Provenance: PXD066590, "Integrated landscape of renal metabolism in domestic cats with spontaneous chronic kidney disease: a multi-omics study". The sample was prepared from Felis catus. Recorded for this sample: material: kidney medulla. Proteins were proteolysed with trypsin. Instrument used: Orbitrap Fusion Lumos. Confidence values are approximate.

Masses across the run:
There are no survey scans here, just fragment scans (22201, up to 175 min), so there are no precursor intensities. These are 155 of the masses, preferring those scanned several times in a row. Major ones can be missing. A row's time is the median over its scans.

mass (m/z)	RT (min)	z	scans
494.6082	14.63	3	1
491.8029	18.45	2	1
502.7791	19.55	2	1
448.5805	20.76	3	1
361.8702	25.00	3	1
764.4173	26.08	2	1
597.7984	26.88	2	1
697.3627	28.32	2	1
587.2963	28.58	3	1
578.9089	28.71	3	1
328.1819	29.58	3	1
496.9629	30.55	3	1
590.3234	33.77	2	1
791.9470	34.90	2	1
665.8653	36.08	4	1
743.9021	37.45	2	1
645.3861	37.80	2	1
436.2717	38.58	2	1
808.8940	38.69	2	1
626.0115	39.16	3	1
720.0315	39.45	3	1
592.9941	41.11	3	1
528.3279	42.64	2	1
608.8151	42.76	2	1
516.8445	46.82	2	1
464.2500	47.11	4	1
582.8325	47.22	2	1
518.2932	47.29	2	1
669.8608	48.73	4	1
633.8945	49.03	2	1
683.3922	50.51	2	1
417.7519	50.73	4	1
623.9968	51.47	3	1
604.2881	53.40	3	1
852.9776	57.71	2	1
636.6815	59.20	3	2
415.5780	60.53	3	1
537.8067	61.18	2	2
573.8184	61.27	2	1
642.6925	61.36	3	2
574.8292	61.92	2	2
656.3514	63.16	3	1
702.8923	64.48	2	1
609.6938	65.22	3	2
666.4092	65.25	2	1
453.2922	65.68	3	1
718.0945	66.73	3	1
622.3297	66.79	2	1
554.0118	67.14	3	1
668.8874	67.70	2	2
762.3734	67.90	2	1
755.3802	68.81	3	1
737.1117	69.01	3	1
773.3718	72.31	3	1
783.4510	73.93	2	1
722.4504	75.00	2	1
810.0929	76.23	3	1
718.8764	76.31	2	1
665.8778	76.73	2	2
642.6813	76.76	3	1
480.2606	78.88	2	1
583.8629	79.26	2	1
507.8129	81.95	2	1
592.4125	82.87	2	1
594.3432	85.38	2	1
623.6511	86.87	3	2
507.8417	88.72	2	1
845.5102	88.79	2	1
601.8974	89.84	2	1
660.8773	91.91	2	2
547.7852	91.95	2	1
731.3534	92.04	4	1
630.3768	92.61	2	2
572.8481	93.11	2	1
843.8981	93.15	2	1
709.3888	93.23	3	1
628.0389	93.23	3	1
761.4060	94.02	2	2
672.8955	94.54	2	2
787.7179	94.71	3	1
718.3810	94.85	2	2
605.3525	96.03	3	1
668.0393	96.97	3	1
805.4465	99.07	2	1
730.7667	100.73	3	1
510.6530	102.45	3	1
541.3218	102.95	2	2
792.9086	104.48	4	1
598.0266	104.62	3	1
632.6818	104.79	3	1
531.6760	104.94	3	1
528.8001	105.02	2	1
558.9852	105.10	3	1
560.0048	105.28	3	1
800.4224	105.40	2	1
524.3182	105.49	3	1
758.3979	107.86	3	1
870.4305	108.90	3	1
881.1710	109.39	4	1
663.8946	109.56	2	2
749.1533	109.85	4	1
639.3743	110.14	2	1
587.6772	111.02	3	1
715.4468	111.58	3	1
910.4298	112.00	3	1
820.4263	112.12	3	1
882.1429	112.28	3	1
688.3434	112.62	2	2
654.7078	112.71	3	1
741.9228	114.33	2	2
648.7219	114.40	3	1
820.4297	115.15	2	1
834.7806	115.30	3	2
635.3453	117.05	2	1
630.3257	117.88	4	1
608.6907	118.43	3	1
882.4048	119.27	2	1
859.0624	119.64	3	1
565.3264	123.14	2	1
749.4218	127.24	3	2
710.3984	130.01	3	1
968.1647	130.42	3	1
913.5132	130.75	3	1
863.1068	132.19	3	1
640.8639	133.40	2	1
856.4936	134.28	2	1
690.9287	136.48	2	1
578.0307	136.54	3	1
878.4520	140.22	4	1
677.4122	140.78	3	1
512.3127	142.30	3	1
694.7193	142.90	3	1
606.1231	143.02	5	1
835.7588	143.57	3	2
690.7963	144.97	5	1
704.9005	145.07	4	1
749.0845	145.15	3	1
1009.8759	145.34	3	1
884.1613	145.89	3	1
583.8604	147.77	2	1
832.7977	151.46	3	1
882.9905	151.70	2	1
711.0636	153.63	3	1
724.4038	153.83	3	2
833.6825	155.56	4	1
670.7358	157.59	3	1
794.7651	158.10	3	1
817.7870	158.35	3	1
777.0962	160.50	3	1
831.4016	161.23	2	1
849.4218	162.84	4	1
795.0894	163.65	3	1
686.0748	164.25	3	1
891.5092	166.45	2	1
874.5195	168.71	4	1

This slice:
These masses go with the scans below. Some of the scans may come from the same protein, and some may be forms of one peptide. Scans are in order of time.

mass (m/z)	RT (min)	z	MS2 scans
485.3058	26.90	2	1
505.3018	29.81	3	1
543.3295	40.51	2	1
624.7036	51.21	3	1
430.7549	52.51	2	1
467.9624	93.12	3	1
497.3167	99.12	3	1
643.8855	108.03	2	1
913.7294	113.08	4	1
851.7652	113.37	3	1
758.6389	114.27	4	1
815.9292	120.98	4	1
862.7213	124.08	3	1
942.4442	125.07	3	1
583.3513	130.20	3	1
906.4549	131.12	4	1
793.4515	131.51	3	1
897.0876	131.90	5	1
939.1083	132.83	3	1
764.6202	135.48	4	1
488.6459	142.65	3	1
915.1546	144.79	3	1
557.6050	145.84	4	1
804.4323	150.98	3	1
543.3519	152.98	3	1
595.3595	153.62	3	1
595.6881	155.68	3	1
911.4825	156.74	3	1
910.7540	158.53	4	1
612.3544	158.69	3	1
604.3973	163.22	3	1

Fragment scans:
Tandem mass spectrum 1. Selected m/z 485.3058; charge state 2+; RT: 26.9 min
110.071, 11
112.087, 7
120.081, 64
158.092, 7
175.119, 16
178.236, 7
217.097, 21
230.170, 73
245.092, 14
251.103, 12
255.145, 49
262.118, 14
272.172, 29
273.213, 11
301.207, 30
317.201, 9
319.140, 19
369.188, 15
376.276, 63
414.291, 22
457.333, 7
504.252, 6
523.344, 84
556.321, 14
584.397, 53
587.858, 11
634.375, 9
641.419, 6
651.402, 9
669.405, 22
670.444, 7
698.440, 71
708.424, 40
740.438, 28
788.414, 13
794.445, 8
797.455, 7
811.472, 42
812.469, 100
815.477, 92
ID: (tmt)-ALAVNPR, 95%
Fragment annotation: 112.087: imm(R-NH3) | 158.092: y1-NH3 | 175.119: y1 | 230.170: cleaved tag | 255.145: y2-NH3 | 272.172: y2 | 273.213: a1 | 301.207: b1 | 369.188: y3-NH3 | 414.291: b2 | 457.333: a3 | 556.321: y5 | 584.397: b4 | 669.405: y6 | 670.444: a5 | 698.440: b5

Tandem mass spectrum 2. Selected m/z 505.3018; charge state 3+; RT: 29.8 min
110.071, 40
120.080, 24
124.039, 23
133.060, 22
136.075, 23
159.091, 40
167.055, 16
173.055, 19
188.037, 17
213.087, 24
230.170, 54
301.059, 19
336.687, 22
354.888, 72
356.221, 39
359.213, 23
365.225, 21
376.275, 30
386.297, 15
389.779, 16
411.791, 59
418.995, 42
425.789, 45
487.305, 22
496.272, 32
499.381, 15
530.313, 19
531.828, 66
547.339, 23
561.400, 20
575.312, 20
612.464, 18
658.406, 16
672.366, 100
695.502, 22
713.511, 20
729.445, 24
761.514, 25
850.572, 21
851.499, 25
ID: VNSK(tmt)ALPSAIER, 45%
Fragment annotation: 230.170: cleaved tag | 336.687: y6²⁺ | 356.221: b5-H2O²⁺ | 365.225: b5²⁺ | 575.312: y5 | 658.406: b4 | 672.366: y6 | 729.445: b5

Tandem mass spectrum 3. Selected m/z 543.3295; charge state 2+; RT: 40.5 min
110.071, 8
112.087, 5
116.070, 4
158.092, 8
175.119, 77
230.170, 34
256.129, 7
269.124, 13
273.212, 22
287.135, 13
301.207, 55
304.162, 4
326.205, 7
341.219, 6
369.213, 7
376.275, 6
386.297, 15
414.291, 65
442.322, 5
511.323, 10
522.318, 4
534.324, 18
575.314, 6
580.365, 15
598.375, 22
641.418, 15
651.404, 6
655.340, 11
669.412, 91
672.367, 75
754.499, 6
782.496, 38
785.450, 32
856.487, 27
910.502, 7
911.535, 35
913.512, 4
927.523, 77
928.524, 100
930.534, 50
ID: (tmt)-ALPSAIER, 99%
Fragment annotation: 112.087: imm(R-NH3) | 158.092: y1-NH3 | 175.119: y1 | 230.170: cleaved tag | 256.129: internal PSA | 273.212: a1 | 287.135: y2-NH3 | 301.207: b1 | 304.162: y2 | 369.213: internal LPSA | 386.297: a2 | 414.291: b2 | 534.324: parent-H2O²⁺ | 575.314: y5 | 580.365: b4-H2O | 598.375: b4 | 641.418: a5 | 651.404: b5-H2O | 655.340: y6-NH3 | 669.412: b5 | 672.367: y6 | 754.499: a6 | 782.496: b6 | 785.450: y7 | 911.535: b7

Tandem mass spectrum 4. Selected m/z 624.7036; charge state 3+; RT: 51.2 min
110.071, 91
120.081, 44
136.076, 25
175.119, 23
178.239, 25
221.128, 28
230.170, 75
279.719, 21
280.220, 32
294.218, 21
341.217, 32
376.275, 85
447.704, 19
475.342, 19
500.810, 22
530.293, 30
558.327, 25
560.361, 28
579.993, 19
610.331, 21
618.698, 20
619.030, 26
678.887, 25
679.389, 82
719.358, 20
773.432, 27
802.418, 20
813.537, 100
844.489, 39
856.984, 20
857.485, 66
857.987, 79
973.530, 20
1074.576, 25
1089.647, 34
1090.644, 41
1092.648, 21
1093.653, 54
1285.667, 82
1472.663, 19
ID: (tmt)-K(tmt)PNTESLELQVR, 99%
Fragment annotation: 175.119: y1 | 230.170: cleaved tag | 294.218: b1²⁺ | 341.217: internal LQV | 558.327: b6²⁺ | 618.698: parent-H2O³⁺ | 619.030: parent-NH3³⁺ | 679.389: b8²⁺ | 844.489: y7 | 973.530: y8 | 1074.576: y9 | 1285.667: y11

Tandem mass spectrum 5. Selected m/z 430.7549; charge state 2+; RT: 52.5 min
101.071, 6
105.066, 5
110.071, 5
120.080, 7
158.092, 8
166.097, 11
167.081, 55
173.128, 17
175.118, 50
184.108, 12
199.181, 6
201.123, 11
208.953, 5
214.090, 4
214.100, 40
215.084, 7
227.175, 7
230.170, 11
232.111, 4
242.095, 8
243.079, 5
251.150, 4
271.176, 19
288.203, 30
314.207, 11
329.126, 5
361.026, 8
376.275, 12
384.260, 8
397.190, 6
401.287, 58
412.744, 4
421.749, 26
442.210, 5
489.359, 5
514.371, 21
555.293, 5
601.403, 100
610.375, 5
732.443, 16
ID: none found

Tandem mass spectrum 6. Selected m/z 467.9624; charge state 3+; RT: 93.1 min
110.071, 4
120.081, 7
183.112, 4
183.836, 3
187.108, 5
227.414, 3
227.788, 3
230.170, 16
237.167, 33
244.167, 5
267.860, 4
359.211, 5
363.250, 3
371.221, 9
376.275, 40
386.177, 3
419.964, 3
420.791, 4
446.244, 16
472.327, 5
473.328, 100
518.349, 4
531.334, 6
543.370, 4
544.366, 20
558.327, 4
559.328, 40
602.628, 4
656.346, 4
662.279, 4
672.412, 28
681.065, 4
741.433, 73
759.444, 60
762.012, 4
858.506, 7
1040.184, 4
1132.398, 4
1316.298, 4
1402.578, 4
ID: (tmt)-ESLLSVAPK(tmt), 99%
Fragment annotation: 187.108: internal SV | 230.170: cleaved tag | 237.167: y2²⁺ | 359.211: b1 | 376.275: y1 | 446.244: b2 | 473.328: y2 | 531.334: a3 | 544.366: y3 | 559.328: b3 | 672.412: b4 | 741.433: b5-H2O | 759.444: b5 | 858.506: b6

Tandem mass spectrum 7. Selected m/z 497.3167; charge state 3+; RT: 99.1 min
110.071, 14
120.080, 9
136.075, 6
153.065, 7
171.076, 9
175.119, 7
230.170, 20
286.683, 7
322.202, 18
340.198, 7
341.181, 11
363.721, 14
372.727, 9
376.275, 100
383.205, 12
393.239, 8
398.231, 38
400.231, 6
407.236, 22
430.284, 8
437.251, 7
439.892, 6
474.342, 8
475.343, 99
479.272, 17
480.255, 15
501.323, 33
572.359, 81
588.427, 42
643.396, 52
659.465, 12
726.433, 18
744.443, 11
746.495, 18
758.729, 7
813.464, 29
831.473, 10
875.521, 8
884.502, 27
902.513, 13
ID: (tmt)-SIAAATSALVK(tmt), 99%
Fragment annotation: 230.170: cleaved tag | 376.275: y1 | 430.284: b2 | 475.343: y2 | 501.323: b3 | 572.359: b4 | 588.427: y3 | 643.396: b5 | 659.465: y4 | 726.433: b6-H2O | 744.443: b6 | 746.495: y5 | 813.464: b7-H2O | 831.473: b7 | 884.502: b8-H2O | 902.513: b8

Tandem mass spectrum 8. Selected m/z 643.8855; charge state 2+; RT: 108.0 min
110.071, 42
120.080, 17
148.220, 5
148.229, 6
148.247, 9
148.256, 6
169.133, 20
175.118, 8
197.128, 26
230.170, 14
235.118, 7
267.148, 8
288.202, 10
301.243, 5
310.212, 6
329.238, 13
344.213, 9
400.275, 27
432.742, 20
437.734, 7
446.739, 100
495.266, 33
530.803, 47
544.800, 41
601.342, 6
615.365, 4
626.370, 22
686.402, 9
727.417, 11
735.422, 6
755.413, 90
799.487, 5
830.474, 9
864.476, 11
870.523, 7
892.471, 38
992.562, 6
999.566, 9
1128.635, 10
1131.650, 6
ID: (tmt)-NLGTALAELR, 90%
Fragment annotation: 175.118: y1 | 230.170: cleaved tag | 288.202: y2 | 344.213: b1 | 615.365: b4 | 686.402: b5 | 799.487: b6 | 830.474: y8 | 870.523: b7 | 999.566: b8

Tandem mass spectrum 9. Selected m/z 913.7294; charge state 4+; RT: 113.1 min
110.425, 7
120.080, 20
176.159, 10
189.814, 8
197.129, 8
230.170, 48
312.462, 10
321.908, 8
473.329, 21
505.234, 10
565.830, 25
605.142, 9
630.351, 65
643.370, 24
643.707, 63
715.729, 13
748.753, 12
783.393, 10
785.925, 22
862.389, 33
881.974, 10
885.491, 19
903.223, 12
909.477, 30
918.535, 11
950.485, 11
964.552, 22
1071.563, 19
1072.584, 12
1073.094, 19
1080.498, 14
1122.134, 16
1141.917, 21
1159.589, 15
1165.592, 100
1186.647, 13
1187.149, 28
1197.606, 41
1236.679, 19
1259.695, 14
ID: (tmt)-TC(cam)EGGQFATVEVTDK(tmt)PVDEGLREAMPK(tmt), 90%
Fragment annotation: 120.080: imm(F) | 230.170: cleaved tag | 473.329: y2 | 565.830: y8²⁺ | 630.351: y9²⁺ | 643.370: y13³⁺ | 785.925: y12²⁺ | 862.389: b6 | 909.477: parent-NH3⁴⁺ | 964.552: y13²⁺ | 1072.584: y15²⁺ | 1073.094: y15²⁺ isotope | 1080.498: b8 | 1122.134: y16²⁺ | 1186.647: y17²⁺ | 1187.149: y17²⁺ isotope | 1259.695: y9

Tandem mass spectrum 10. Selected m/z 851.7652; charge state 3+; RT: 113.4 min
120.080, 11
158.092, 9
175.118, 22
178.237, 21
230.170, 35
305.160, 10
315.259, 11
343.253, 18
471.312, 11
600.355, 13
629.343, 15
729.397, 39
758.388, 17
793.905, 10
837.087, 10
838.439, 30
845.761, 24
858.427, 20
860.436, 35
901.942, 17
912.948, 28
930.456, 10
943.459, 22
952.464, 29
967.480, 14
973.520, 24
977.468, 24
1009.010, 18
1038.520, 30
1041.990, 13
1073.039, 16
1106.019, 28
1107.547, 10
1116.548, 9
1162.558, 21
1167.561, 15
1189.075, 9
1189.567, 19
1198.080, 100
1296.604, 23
ID: (tmt)-LQEEMLQREEAESTLQSFR, 99%
Fragment annotation: 120.080: imm(F) | 158.092: y1-NH3 | 175.118: y1 | 230.170: cleaved tag | 305.160: y2-NH3 | 315.259: a1 | 343.253: b1 | 471.312: b2 | 600.355: b3 | 629.343: b8²⁺ | 729.397: b4 | 758.388: b10²⁺ | 793.905: b11²⁺ | 838.439: y7 | 845.761: parent-H2O³⁺ | 858.427: b12²⁺ | 860.436: b5 | 901.942: b13²⁺ | 912.948: y15²⁺ | 943.459: b14-H2O²⁺ | 952.464: b14²⁺ | 967.480: y8 | 973.520: b6 | 977.468: y16²⁺ | 1009.010: b15²⁺ | 1038.520: y9 | 1041.990: y17²⁺ | 1073.039: b16²⁺ | 1106.019: y18²⁺ | 1107.547: b17-H2O²⁺ | 1116.548: b17²⁺ | 1167.561: y10 | 1296.604: y11

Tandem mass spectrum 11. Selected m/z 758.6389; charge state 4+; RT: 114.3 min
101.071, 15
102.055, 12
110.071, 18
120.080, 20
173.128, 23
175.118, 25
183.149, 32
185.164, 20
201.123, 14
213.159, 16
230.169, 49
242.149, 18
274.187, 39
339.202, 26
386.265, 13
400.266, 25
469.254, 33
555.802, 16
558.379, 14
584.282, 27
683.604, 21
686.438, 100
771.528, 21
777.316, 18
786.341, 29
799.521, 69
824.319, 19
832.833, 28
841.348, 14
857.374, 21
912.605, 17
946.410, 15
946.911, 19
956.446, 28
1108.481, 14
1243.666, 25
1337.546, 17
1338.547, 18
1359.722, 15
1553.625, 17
ID: K(tmt)TVAGIIVEPIQSEGGDNHASDDFFR, 95%
Fragment annotation: 101.071: imm(Q) | 102.055: imm(E) | 110.071: imm(H) | 120.080: imm(F) | 173.128: internal TV-CO | 175.118: y1 | 185.164: internal IV-CO | 201.123: internal TV | 213.159: internal IV | 230.169: cleaved tag | 242.149: internal IQ | 339.202: internal PIQ | 400.266: b6²⁺ | 469.254: y3 | 558.379: b3 | 584.282: y4 | 686.438: b5 | 771.528: a6 | 777.316: y14²⁺ | 786.341: y6 | 799.521: b6 | 832.833: y15-NH3²⁺ | 841.348: y15²⁺ | 857.374: y7 | 912.605: b7 | 946.410: y17²⁺ | 946.911: y17²⁺ isotope | 1108.481: y9 | 1337.546: y12 | 1338.547: y12 isotope | 1553.625: y14

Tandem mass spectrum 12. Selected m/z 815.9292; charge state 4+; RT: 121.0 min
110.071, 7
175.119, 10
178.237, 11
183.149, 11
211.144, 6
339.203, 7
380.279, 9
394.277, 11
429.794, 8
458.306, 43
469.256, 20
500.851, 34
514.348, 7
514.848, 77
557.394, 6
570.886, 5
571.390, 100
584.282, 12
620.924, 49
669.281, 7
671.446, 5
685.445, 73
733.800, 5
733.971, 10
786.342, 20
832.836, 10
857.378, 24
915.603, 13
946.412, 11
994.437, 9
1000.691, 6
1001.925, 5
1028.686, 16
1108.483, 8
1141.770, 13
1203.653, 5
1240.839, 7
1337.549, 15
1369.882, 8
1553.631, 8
Compared with scan 11, this peptide measures about 229.16 Da heavier. Shared peaks include scan 11's y3, y4, y6, y7, y9, y12, y14 and y17²⁺. Shifted by that mass, divided by the ion's charge: scan 11's b5 to 915.603, b6 to 1028.686, b6²⁺ to 514.848, b7 to 1141.770.
ID: (tmt)-K(tmt)TVAGIIVEPIQSEGGDNHASDDFFR, 99%
Fragment annotation: 110.071: imm(H) | 175.119: y1 | 183.149: internal PI-CO | 211.144: internal PI | 339.203: internal PIQ | 394.277: b3²⁺ | 429.794: b4²⁺ | 458.306: b5²⁺ | 469.256: y3 | 514.848: b6²⁺ | 571.390: b7²⁺ | 584.282: y4 | 620.924: b8²⁺ | 669.281: y12²⁺ | 671.446: b2-NH3 | 685.445: b9²⁺ | 733.800: y13²⁺ | 733.971: b10²⁺ | 786.342: y6 | 832.836: y15-NH3²⁺ | 857.378: y7 | 915.603: b5 | 946.412: y17²⁺ | 994.437: y8 | 1000.691: a6 | 1001.925: y18-H2O²⁺ | 1028.686: b6 | 1108.483: y9 | 1141.770: b7 | 1240.839: b8 | 1337.549: y12 | 1369.882: b9 | 1553.631: y14

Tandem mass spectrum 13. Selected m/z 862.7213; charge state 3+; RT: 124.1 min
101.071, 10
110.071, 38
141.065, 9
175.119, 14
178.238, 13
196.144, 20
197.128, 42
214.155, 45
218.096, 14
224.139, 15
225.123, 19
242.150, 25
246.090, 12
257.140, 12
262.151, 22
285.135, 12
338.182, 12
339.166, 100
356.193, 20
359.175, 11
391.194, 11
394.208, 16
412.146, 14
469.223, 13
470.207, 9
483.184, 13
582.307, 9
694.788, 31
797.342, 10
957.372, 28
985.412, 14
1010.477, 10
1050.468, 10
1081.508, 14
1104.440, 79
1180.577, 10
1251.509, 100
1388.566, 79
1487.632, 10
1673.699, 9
ID: QLNMIQNADAVHFFC(cam)NYEESR, 99%
Fragment annotation: 101.071: a1 | 110.071: imm(H) | 175.119: y1 | 214.155: a2 | 218.096: internal NM-CO | 224.139: b2-H2O | 225.123: b2-NH3 | 242.150: b2 | 246.090: internal NM | 257.140: internal HF-CO | 262.151: y2 | 285.135: internal HF | 338.182: b3-H2O | 339.166: b3-NH3 | 356.193: b3 | 359.175: internal LNM | 391.194: y3 | 469.223: b4-H2O | 470.207: b4-NH3 | 582.307: b5-H2O | 694.788: y10²⁺ | 797.342: y6 | 957.372: y7 | 985.412: y16-NH3²⁺ | 1010.477: b9-H2O | 1050.468: y17²⁺ | 1081.508: b10-H2O | 1104.440: y8 | 1180.577: b11-H2O | 1251.509: y9 | 1388.566: y10 | 1487.632: y11 | 1673.699: y13

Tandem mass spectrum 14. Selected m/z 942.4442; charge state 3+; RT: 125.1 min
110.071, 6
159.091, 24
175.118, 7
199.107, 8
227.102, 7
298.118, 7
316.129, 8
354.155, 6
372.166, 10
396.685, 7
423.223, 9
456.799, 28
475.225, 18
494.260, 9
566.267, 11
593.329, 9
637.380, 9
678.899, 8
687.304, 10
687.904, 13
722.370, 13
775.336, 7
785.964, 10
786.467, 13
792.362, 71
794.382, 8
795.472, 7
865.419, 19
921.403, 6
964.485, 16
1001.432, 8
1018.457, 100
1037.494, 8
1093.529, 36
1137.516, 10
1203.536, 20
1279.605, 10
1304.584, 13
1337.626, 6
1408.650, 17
ID: SFHPPDIAVEWEITGQPEPENNYR, 99%
Fragment annotation: 110.071: imm(H) | 159.091: imm(W) | 175.118: y1 | 199.107: internal PE-CO | 227.102: internal PE | 298.118: internal EW-H2O | 316.129: internal EW | 354.155: b3-H2O | 372.166: b3 | 396.685: y6²⁺ | 423.223: internal PPDI | 494.260: internal PPDIA | 566.267: b5 | 593.329: internal PPDIAV | 775.336: y6-NH3 | 792.362: y6 | 794.382: b7 | 865.419: b8 | 921.403: y7 | 964.485: b9 | 1001.432: y8-NH3 | 1018.457: y8 | 1093.529: b10 | 1203.536: y10 | 1279.605: b11 | 1304.584: y11 | 1408.650: b12

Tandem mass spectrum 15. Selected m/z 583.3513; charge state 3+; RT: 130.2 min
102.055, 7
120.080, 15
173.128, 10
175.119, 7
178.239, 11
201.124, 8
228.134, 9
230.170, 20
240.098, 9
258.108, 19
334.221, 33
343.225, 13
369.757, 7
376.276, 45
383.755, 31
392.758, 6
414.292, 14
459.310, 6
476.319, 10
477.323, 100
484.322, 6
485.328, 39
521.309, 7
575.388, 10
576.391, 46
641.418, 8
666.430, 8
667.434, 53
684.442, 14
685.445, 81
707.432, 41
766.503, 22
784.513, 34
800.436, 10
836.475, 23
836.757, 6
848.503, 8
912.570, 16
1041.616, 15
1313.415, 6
ID: (tmt)-AIAVTVQEMVTK(tmt), 99%
Fragment annotation: 102.055: imm(E) | 173.128: internal VT-CO | 201.124: internal VT | 228.134: internal VQ | 230.170: cleaved tag | 240.098: internal QE-H2O | 258.108: internal QE | 376.276: y1 | 414.292: b2 | 459.310: y2-H2O | 477.323: y2 | 485.328: b3 | 576.391: y3 | 667.434: b5-H2O | 685.445: b5 | 707.432: y4 | 766.503: b6-H2O | 784.513: b6 | 836.475: y5 | 912.570: b7 | 1041.616: b8

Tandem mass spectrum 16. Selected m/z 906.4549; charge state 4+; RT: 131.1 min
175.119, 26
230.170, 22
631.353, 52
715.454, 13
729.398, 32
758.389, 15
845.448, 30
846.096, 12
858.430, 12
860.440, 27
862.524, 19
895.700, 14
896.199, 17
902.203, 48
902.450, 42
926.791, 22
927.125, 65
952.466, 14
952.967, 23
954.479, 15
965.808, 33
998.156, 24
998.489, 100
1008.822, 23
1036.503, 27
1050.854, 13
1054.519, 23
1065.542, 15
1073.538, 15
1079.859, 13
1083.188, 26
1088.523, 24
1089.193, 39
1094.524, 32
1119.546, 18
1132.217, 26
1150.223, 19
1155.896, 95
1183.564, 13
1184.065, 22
Relative to scan 10, the neutral mass is about 1069.52 Da heavier. The peaks in common include that scan's b4, b5, b10²⁺, b12²⁺, b14²⁺ and y1.
ID: (tmt)-LQEEMLQREEAESTLQSFRQDVDNASLAR, 90%
Fragment annotation: 175.119: y1 | 230.170: cleaved tag | 631.353: y6 | 729.398: b4 | 758.389: b10²⁺ | 845.448: y8 | 858.430: b12²⁺ | 860.440: b5 | 902.203: parent-NH3⁴⁺ | 902.450: y16-NH3²⁺ | 926.791: b21³⁺ | 927.125: b21³⁺ isotope | 952.466: b14²⁺ | 952.967: b14²⁺ isotope | 954.479: y17²⁺ | 998.156: b23³⁺ | 1054.519: y19²⁺ | 1088.523: y10 | 1150.223: b28³⁺ | 1183.564: y21²⁺ | 1184.065: y21²⁺ isotope

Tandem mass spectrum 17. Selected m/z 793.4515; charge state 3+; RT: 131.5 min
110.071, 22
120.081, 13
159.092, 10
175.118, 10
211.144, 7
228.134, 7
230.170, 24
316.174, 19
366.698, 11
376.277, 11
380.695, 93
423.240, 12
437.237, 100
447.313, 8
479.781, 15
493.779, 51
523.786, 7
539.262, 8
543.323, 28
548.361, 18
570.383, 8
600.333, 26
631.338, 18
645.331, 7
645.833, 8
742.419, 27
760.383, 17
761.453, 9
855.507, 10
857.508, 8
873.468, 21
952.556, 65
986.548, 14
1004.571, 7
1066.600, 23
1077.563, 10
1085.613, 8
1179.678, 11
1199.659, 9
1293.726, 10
ID: (tmt)-TYHELLVNLNPIAQPLASR, 99%
Fragment annotation: 110.071: imm(H) | 175.118: y1 | 211.144: internal PI | 228.134: internal NL | 230.170: cleaved tag | 316.174: b3²⁺ | 380.695: b4²⁺ | 437.237: b5²⁺ | 493.779: b6²⁺ | 543.323: y5 | 600.333: b8²⁺ | 631.338: b3 | 742.419: y7 | 760.383: b4 | 855.507: y8 | 873.468: b5 | 952.556: y9 | 986.548: b6 | 1066.600: y10 | 1085.613: b7 | 1179.678: y11 | 1199.659: b8 | 1293.726: y12

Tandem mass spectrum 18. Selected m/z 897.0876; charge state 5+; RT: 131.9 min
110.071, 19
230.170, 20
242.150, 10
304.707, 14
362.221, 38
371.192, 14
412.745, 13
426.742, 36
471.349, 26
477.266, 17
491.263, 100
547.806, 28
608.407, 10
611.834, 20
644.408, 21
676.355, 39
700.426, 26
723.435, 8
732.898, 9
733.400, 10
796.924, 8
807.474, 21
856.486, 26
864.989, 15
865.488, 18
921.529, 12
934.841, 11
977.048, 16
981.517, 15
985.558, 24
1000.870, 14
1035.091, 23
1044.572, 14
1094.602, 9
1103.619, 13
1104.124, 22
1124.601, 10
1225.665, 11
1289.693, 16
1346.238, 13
ID: K(tmt)LHDEEIQELQAQIQDQHVQIDVDVSK(tmt)PDLTAALR, 95%
Fragment annotation: 110.071: imm(H) | 230.170: cleaved tag | 242.150: internal IQ | 304.707: b3²⁺ | 362.221: b4²⁺ | 371.192: internal EIQ | 426.742: b5²⁺ | 471.349: b2 | 491.263: b6²⁺ | 547.806: b7²⁺ | 608.407: b3 | 611.834: b8²⁺ | 644.408: y6 | 676.355: b9²⁺ | 700.426: y11²⁺ | 723.435: b4 | 732.898: b10²⁺ | 733.400: b10²⁺ isotope | 796.924: b11²⁺ | 807.474: y13²⁺ | 856.486: y8 | 864.989: y14²⁺ | 865.488: y14²⁺ isotope | 921.529: y15²⁺ | 977.048: y16-NH3²⁺ | 981.517: b6 | 985.558: y16²⁺ | 1035.091: y17²⁺ | 1094.602: b7 | 1103.619: y18²⁺ | 1104.124: y18²⁺ isotope

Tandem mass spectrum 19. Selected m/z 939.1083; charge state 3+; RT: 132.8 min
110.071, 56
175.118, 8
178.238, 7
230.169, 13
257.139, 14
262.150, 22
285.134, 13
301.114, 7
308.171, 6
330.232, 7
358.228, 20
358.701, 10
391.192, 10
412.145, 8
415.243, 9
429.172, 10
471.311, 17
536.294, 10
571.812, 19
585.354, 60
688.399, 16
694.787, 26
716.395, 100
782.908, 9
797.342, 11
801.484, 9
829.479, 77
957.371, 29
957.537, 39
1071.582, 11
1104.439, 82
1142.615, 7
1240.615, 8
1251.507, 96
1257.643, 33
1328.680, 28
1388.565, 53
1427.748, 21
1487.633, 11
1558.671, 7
Against scan 13, this peptide measures about 229.16 Da heavier. The peaks in common include scan 13's y3, y6, y7, y8, y9, y10, y10²⁺ and y11. Shifted by that mass: scan 13's b2 to 471.311, b3 to 585.354.
ID: (tmt)-QLNMIQNADAVHFFC(cam)NYEESR, 99%
Fragment annotation: 110.071: imm(H) | 175.118: y1 | 230.169: cleaved tag | 257.139: internal HF-CO | 262.150: y2 | 285.134: internal HF | 301.114: internal NAD | 308.171: internal AVH | 330.232: a1 | 358.228: b1 | 391.192: y3 | 429.172: internal QNAD | 471.311: b2 | 585.354: b3 | 688.399: a4 | 694.787: y10²⁺ | 716.395: b4 | 782.908: b12²⁺ | 797.342: y6 | 801.484: a5 | 829.479: b5 | 957.371: y7 | 957.537: b6 | 1071.582: b7 | 1104.439: y8 | 1142.615: b8 | 1240.615: b9-NH3 | 1251.507: y9 | 1257.643: b9 | 1328.680: b10 | 1388.565: y10 | 1427.748: b11 | 1487.633: y11 | 1558.671: y12

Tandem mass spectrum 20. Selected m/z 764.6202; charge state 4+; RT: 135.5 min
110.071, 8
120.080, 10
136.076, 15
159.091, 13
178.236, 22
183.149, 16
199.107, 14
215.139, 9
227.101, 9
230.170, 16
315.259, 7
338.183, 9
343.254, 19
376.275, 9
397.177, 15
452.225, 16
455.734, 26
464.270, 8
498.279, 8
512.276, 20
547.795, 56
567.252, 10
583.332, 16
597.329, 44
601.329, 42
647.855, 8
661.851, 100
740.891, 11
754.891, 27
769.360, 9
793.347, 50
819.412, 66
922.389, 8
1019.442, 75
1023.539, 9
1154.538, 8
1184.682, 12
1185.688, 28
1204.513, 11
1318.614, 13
ID: (tmt)-SFHPPDIAVEWEITGQPEPEN(deam)NYR, 98%
Fragment annotation: 110.071: imm(H) | 120.080: imm(F) | 136.076: imm(Y) | 159.091: imm(W) | 199.107: internal PE-CO | 215.139: internal IT | 227.101: internal PE | 230.170: cleaved tag | 338.183: y2 | 397.177: y6²⁺ | 452.225: y3 | 455.734: b6²⁺ | 464.270: b2 | 512.276: b7²⁺ | 547.795: b8²⁺ | 567.252: y4 | 597.329: b9²⁺ | 601.329: b3 | 661.851: b10²⁺ | 754.891: b11²⁺ | 793.347: y6 | 819.412: b12²⁺ | 922.389: y7 | 1019.442: y8 | 1023.539: b7 | 1204.513: y10

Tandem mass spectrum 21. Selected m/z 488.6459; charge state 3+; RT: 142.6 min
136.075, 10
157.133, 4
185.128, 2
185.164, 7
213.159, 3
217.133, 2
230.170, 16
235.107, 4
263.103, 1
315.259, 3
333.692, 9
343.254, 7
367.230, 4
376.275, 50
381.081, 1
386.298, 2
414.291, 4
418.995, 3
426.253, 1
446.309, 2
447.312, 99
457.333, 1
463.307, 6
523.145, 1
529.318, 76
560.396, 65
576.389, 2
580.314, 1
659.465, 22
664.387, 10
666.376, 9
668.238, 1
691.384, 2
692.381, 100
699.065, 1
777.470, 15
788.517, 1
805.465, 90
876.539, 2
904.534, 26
ID: (tmt)-LADYLVLAK(tmt), 99%
Fragment annotation: 136.075: imm(Y) | 157.133: internal LA-CO | 185.128: internal LA | 185.164: internal LV-CO | 213.159: internal LV | 230.170: cleaved tag | 315.259: a1 | 343.254: b1 | 376.275: y1 | 386.298: a2 | 414.291: b2 | 447.312: y2 | 529.318: b3 | 560.396: y3 | 659.465: y4 | 664.387: a4 | 692.381: b4 | 777.470: a5 | 805.465: b5 | 876.539: a6 | 904.534: b6

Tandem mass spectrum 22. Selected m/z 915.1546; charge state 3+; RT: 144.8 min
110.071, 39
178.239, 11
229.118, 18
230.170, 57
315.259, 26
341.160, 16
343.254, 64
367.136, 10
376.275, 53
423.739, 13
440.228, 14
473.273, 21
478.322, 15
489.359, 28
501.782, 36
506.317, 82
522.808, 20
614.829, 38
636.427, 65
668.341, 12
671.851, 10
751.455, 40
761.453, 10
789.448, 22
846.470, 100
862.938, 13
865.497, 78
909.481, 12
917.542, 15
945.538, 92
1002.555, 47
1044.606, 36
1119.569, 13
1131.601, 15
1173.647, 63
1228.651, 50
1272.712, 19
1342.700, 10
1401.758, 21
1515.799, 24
ID: (tmt)-LYPWGVVEVENPEHNDFLK(tmt), 99%
Fragment annotation: 110.071: imm(H) | 229.118: internal VE | 230.170: cleaved tag | 315.259: a1 | 341.160: internal PWG | 343.254: b1 | 367.136: internal HND | 376.275: y1 | 440.228: internal PWGV | 478.322: a2 | 489.359: y2 | 501.782: y6²⁺ | 506.317: b2 | 614.829: y8²⁺ | 636.427: y3 | 668.341: internal PWGVVE | 671.851: y9²⁺ | 751.455: y4 | 761.453: a4 | 789.448: b4 | 846.470: b5 | 865.497: y5 | 909.481: parent-NH3³⁺ | 917.542: a6 | 945.538: b6 | 1002.555: y6 | 1044.606: b7 | 1119.569: y17²⁺ | 1131.601: y7 | 1173.647: b8 | 1228.651: y8 | 1272.712: b9 | 1342.700: y9 | 1401.758: b10 | 1515.799: b11

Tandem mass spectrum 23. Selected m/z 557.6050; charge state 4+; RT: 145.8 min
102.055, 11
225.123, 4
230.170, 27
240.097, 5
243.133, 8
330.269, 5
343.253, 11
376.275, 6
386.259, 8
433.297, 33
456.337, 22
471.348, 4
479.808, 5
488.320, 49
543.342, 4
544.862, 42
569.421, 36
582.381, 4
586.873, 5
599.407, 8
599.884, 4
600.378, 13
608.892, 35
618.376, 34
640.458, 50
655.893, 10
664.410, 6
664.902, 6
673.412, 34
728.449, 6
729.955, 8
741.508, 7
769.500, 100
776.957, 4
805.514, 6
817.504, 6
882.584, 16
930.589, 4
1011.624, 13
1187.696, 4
ID: (tmt)-ILLAELEQLK(tmt)GQGK(tmt), 99%
Fragment annotation: 102.055: imm(E) | 225.123: internal EL-H2O | 230.170: cleaved tag | 243.133: internal EL | 343.253: b1 | 376.275: y1 | 433.297: y2 | 456.337: b2 | 471.348: internal LK(tmt) | 479.808: y5-NH3²⁺ | 488.320: y5²⁺ | 543.342: y3-H2O | 544.862: y6²⁺ | 569.421: b3 | 599.407: internal QLK(tmt) | 600.378: y7-NH3²⁺ | 608.892: y7²⁺ | 618.376: y4 | 640.458: b4 | 664.410: y8-H2O²⁺ | 664.902: y8-NH3²⁺ | 673.412: y8²⁺ | 728.449: internal EQLK(tmt) | 729.955: y9²⁺ | 741.508: a5 | 769.500: b5 | 805.514: b10²⁺ | 882.584: b6 | 1011.624: b7

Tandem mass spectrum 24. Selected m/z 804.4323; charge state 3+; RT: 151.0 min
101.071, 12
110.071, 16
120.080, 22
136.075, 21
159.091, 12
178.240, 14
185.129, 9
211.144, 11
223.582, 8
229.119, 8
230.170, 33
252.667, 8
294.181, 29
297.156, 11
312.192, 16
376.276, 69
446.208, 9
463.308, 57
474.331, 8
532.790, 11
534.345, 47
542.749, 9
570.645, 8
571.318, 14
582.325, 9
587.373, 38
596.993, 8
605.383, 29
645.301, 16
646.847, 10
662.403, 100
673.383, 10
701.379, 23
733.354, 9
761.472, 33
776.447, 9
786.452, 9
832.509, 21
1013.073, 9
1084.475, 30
ID: VSQMAQYFEPLTLAAVGAASK(tmt), 99%
Fragment annotation: 101.071: imm(Q) | 120.080: imm(F) | 136.075: imm(Y) | 185.129: internal LA | 211.144: internal PL | 230.170: cleaved tag | 294.181: internal PLT-H2O | 297.156: b3-H2O | 312.192: internal PLT | 376.276: y1 | 446.208: b4 | 463.308: y2 | 534.345: y3 | 587.373: y4-H2O | 605.383: y4 | 645.301: b6 | 662.403: y5 | 761.472: y6 | 832.509: y7 | 1084.475: b9

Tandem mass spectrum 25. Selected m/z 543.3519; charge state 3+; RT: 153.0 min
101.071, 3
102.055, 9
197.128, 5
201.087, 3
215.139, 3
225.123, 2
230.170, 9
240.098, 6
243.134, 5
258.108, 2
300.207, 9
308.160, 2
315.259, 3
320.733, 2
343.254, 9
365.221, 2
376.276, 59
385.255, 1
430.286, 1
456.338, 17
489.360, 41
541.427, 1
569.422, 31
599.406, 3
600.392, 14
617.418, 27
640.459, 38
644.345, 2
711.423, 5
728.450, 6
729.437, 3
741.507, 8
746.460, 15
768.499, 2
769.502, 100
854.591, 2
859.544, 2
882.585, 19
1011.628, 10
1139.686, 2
Compared with scan 23, this peptide measures about 599.36 Da lighter. Shared peaks include scan 23's b1, b2, b3, b4, b5, b6, b7 and y1.
ID: (tmt)-ILLAELEQLK(tmt), 99%
Fragment annotation: 101.071: imm(Q) | 102.055: imm(E) | 201.087: internal AE | 215.139: internal EL-CO | 225.123: internal EL-H2O | 230.170: cleaved tag | 240.098: internal EQ-H2O | 243.134: internal EL | 258.108: internal EQ | 315.259: a1 | 343.254: b1 | 365.221: y4-NH3²⁺ | 376.276: y1 | 456.338: b2 | 489.360: y2 | 541.427: a3 | 569.422: b3 | 599.406: y3-H2O | 600.392: y3-NH3 | 617.418: y3 | 640.459: b4 | 728.450: y4-H2O | 729.437: y4-NH3 | 741.507: a5 | 746.460: y4 | 769.502: b5 | 854.591: a6 | 859.544: y5 | 882.585: b6 | 1011.628: b7 | 1139.686: b8

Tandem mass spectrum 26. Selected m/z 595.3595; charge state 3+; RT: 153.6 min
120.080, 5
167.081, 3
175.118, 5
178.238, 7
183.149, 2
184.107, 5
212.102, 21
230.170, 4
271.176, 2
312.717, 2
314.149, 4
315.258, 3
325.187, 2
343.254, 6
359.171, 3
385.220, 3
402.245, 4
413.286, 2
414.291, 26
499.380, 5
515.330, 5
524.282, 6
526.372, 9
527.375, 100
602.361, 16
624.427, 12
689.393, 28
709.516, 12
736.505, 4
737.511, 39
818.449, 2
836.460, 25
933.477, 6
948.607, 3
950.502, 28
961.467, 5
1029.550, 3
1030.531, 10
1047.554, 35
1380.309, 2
ID: (tmt)-IALPLPNFSSLNLR, 99%
Fragment annotation: 120.080: imm(F) | 175.118: y1 | 184.107: internal PN-CO | 212.102: internal PN | 230.170: cleaved tag | 271.176: y2-NH3 | 315.258: a1 | 325.187: internal LPN | 343.254: b1 | 359.171: internal PNF | 385.220: y3-NH3 | 402.245: y3 | 414.291: b2 | 499.380: a3 | 515.330: y4 | 524.282: y9²⁺ | 527.375: b3 | 602.361: y5 | 624.427: b4 | 689.393: y6 | 709.516: a5 | 737.511: b5 | 818.449: y7-H2O | 836.460: y7 | 933.477: y8-NH3 | 948.607: b7 | 950.502: y8 | 1029.550: y9-H2O | 1030.531: y9-NH3 | 1047.554: y9

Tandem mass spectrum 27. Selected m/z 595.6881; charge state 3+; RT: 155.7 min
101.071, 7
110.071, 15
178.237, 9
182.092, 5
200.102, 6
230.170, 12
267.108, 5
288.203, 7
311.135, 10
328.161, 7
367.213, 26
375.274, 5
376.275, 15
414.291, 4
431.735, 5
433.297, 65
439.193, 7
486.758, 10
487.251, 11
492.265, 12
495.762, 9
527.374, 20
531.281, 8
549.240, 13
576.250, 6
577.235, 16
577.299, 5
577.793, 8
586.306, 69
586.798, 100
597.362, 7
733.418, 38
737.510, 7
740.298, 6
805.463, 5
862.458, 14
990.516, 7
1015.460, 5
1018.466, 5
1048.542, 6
ID: (tmt)-IALPLPN(deam)FSSLNLR, 15% / (tmt)-IALPLPNFSSLN(deam)LR, 5%
Fragment annotation (best match): 230.170: cleaved tag | 288.203: y2 | 414.291: b2 | 527.374: b3 | 737.510: b5 | 1048.542: y9

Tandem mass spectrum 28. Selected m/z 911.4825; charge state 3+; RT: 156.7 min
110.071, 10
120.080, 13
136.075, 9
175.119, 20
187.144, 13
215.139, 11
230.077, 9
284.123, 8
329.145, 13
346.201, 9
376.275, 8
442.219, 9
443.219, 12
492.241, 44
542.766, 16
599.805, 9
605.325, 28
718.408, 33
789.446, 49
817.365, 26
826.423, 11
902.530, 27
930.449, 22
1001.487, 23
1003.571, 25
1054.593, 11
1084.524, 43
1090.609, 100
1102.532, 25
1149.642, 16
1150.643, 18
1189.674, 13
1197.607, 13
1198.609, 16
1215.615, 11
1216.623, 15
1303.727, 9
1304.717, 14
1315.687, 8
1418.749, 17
ID: YGTLHGGMIATLVDNVSTLALISTER, 99%
Fragment annotation: 110.071: imm(H) | 136.075: imm(Y) | 175.119: y1 | 187.144: internal TL-CO | 215.139: internal TL | 230.077: internal DN | 329.145: internal VDN | 492.241: y4 | 542.766: b11-H2O²⁺ | 605.325: y5 | 718.408: y6 | 789.446: y7 | 817.365: b8 | 902.530: y8 | 930.449: b9 | 1001.487: b10 | 1003.571: y9 | 1084.524: b11-H2O | 1090.609: y10 | 1102.532: b11 | 1189.674: y11 | 1197.607: b12-H2O | 1198.609: b12-H2O isotope | 1215.615: b12 | 1216.623: b12 isotope | 1303.727: y12 | 1418.749: y13

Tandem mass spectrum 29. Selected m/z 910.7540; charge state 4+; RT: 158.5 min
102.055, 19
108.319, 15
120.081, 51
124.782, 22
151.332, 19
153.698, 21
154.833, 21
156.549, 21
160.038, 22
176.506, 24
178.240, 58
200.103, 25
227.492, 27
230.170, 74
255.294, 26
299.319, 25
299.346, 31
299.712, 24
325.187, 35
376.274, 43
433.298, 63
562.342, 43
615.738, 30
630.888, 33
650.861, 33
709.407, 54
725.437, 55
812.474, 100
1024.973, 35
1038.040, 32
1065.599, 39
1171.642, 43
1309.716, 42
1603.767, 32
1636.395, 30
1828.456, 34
ID: (tmt)-LPADVSPINYSLC(cam)LK(tmt)PDLLDFTFEGK(tmt), 90%
Fragment annotation: 102.055: imm(E) | 120.081: imm(F) | 230.170: cleaved tag | 325.187: internal PIN | 376.274: y1 | 433.298: y2 | 562.342: y3 | 709.407: y4 | 725.437: b5 | 812.474: b6 | 1065.599: b15²⁺ | 1171.642: b17²⁺ | 1309.716: y18²⁺

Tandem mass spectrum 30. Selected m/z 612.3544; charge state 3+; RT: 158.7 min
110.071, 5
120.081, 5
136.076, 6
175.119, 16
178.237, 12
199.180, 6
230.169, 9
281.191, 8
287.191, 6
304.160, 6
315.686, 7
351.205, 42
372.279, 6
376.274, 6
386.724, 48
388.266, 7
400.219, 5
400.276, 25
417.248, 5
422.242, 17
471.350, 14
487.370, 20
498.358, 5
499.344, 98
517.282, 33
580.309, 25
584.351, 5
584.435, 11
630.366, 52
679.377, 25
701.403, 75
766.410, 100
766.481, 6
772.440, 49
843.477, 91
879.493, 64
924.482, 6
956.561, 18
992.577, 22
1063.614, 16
ID: (tmt)-SAELAAALLSVYLER, 99%
Fragment annotation: 136.076: imm(Y) | 175.119: y1 | 230.169: cleaved tag | 304.160: y2 | 400.219: y3-NH3 | 417.248: y3 | 517.282: b3 | 580.309: y4 | 630.366: b4 | 679.377: y5 | 701.403: b5 | 766.410: y6 | 772.440: b6 | 843.477: b7 | 879.493: y7 | 956.561: b8 | 992.577: y8 | 1063.614: y9

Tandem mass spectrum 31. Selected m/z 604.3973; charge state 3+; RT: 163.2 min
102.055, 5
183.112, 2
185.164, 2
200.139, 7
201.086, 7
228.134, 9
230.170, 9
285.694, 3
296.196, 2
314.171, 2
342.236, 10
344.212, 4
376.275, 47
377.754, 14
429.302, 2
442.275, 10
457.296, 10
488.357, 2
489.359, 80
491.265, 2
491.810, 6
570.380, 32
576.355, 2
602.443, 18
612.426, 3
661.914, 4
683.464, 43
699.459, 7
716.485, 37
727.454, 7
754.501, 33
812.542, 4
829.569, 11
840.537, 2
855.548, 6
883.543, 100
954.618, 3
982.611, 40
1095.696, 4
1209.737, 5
ID: (tmt)-NLLLAEVINIIK(tmt), 99%
Fragment annotation: 102.055: imm(E) | 200.139: internal IN-CO | 201.086: internal AE | 228.134: internal IN | 230.170: cleaved tag | 314.171: internal LAE | 344.212: b1 | 376.275: y1 | 429.302: a2 | 457.296: b2 | 489.359: y2 | 570.380: b3 | 602.443: y3 | 683.464: b4 | 699.459: y4-NH3 | 716.485: y4 | 754.501: b5 | 812.542: y5-NH3 | 829.569: y5 | 855.548: a6 | 883.543: b6 | 954.618: a7 | 982.611: b7 | 1095.696: b8 | 1209.737: b9

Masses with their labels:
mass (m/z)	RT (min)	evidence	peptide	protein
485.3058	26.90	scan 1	(tmt)-ALAVNPR	TLN1
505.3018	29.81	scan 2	VNSK(tmt)ALPSAIER (only a guess)	a variant or close relative of Ig-like domain-containing protein (A0ABI7Y1J8), if the peptide is right
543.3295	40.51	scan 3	(tmt)-ALPSAIER	a variant or close relative of Ig-like domain-containing protein (A0ABI7Y1J8)
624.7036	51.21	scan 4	(tmt)-K(tmt)PNTESLELQVR	ESYT1
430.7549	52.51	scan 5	unknown	-
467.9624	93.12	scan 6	(tmt)-ESLLSVAPK(tmt)	ABAT
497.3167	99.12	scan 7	(tmt)-SIAAATSALVK(tmt)	TLN1
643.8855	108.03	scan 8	(tmt)-NLGTALAELR	TLN1
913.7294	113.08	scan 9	(tmt)-TC(cam)EGGQFATVEVTDK(tmt)PVDEGLREAMPK(tmt)	HEBP1
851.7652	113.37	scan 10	(tmt)-LQEEMLQREEAESTLQSFR	VIM
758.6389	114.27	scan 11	K(tmt)TVAGIIVEPIQSEGGDNHASDDFFR	ABAT
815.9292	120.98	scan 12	(tmt)-K(tmt)TVAGIIVEPIQSEGGDNHASDDFFR	ABAT
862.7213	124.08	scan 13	QLNMIQNADAVHFFC(cam)NYEESR	ABAT
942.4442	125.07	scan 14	SFHPPDIAVEWEITGQPEPENNYR	a variant or close relative of Ig-like domain-containing protein (A0ABI7Y1J8)
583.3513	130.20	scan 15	(tmt)-AIAVTVQEMVTK(tmt)	TLN1
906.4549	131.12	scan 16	(tmt)-LQEEMLQREEAESTLQSFRQDVDNASLAR	VIM
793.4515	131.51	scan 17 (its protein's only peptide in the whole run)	(tmt)-TYHELLVNLNPIAQPLASR	NHP2 (rests on one peptide)
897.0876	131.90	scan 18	K(tmt)LHDEEIQELQAQIQDQHVQIDVDVSK(tmt)PDLTAALR	VIM
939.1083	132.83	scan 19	(tmt)-QLNMIQNADAVHFFC(cam)NYEESR	ABAT
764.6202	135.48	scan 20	(tmt)-SFHPPDIAVEWEITGQPEPEN(deam)NYR	a variant or close relative of Ig-like domain-containing protein (A0ABI7Y1J8)
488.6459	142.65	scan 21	(tmt)-LADYLVLAK(tmt)	ACSBG1
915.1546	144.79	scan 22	(tmt)-LYPWGVVEVENPEHNDFLK(tmt)	SEPTIN2
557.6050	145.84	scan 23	(tmt)-ILLAELEQLK(tmt)GQGK(tmt)	VIM
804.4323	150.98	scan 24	VSQMAQYFEPLTLAAVGAASK(tmt)	TLN1
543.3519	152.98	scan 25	(tmt)-ILLAELEQLK(tmt)	VIM
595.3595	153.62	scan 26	(tmt)-IALPLPNFSSLNLR	VIM
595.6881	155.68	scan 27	(tmt)-IALPLPN(deam)FSSLNLR (only a guess)	VIM, if the peptide is right
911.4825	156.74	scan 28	YGTLHGGMIATLVDNVSTLALISTER	ACOT13
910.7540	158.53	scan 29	(tmt)-LPADVSPINYSLC(cam)LK(tmt)PDLLDFTFEGK(tmt)	NPEPPS
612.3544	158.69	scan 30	(tmt)-SAELAAALLSVYLER	ESYT1
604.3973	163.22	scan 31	(tmt)-NLLLAEVINIIK(tmt)	ABAT

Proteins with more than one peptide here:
- Scans 1, 7, 8, 15 and 24: 5 peptides of Talin 1 (TLN1, A0ABI7X3Y4). These scans cover residues 1043-1052, 1636-1642, 1748-1768, 1880-1891 and 2368-2378 of its 2558 residues.
- Scans 3, 14 and 20: 2 peptides of Ig-like domain-containing protein (A0ABI7Y1J8) or of its close relatives. Scan 2 may belong here too.
- Scans 4 and 30: 2 peptides of Extended synaptotagmin 1 (ESYT1, A0ABI7ZPZ3). These scans cover residues 792-806 and 855-866 of its 1100 residues.
- Scans 6, 11, 12, 13, 19 and 31: 4 peptides of 4-aminobutyrate aminotransferase, mitochondrial (ABAT, A0ABI7WQ92). These scans cover residues 61-81, 145-153, 285-310 and 389-400 of its 500 residues.
- Scans 10, 16, 18, 23, 25 and 26: 6 peptides of Vimentin (VIM, A0ABI7YXG4). These scans cover residues 130-143, 189-217, 236-270 and 411-424 of its 466 residues. Scan 27 may belong here too.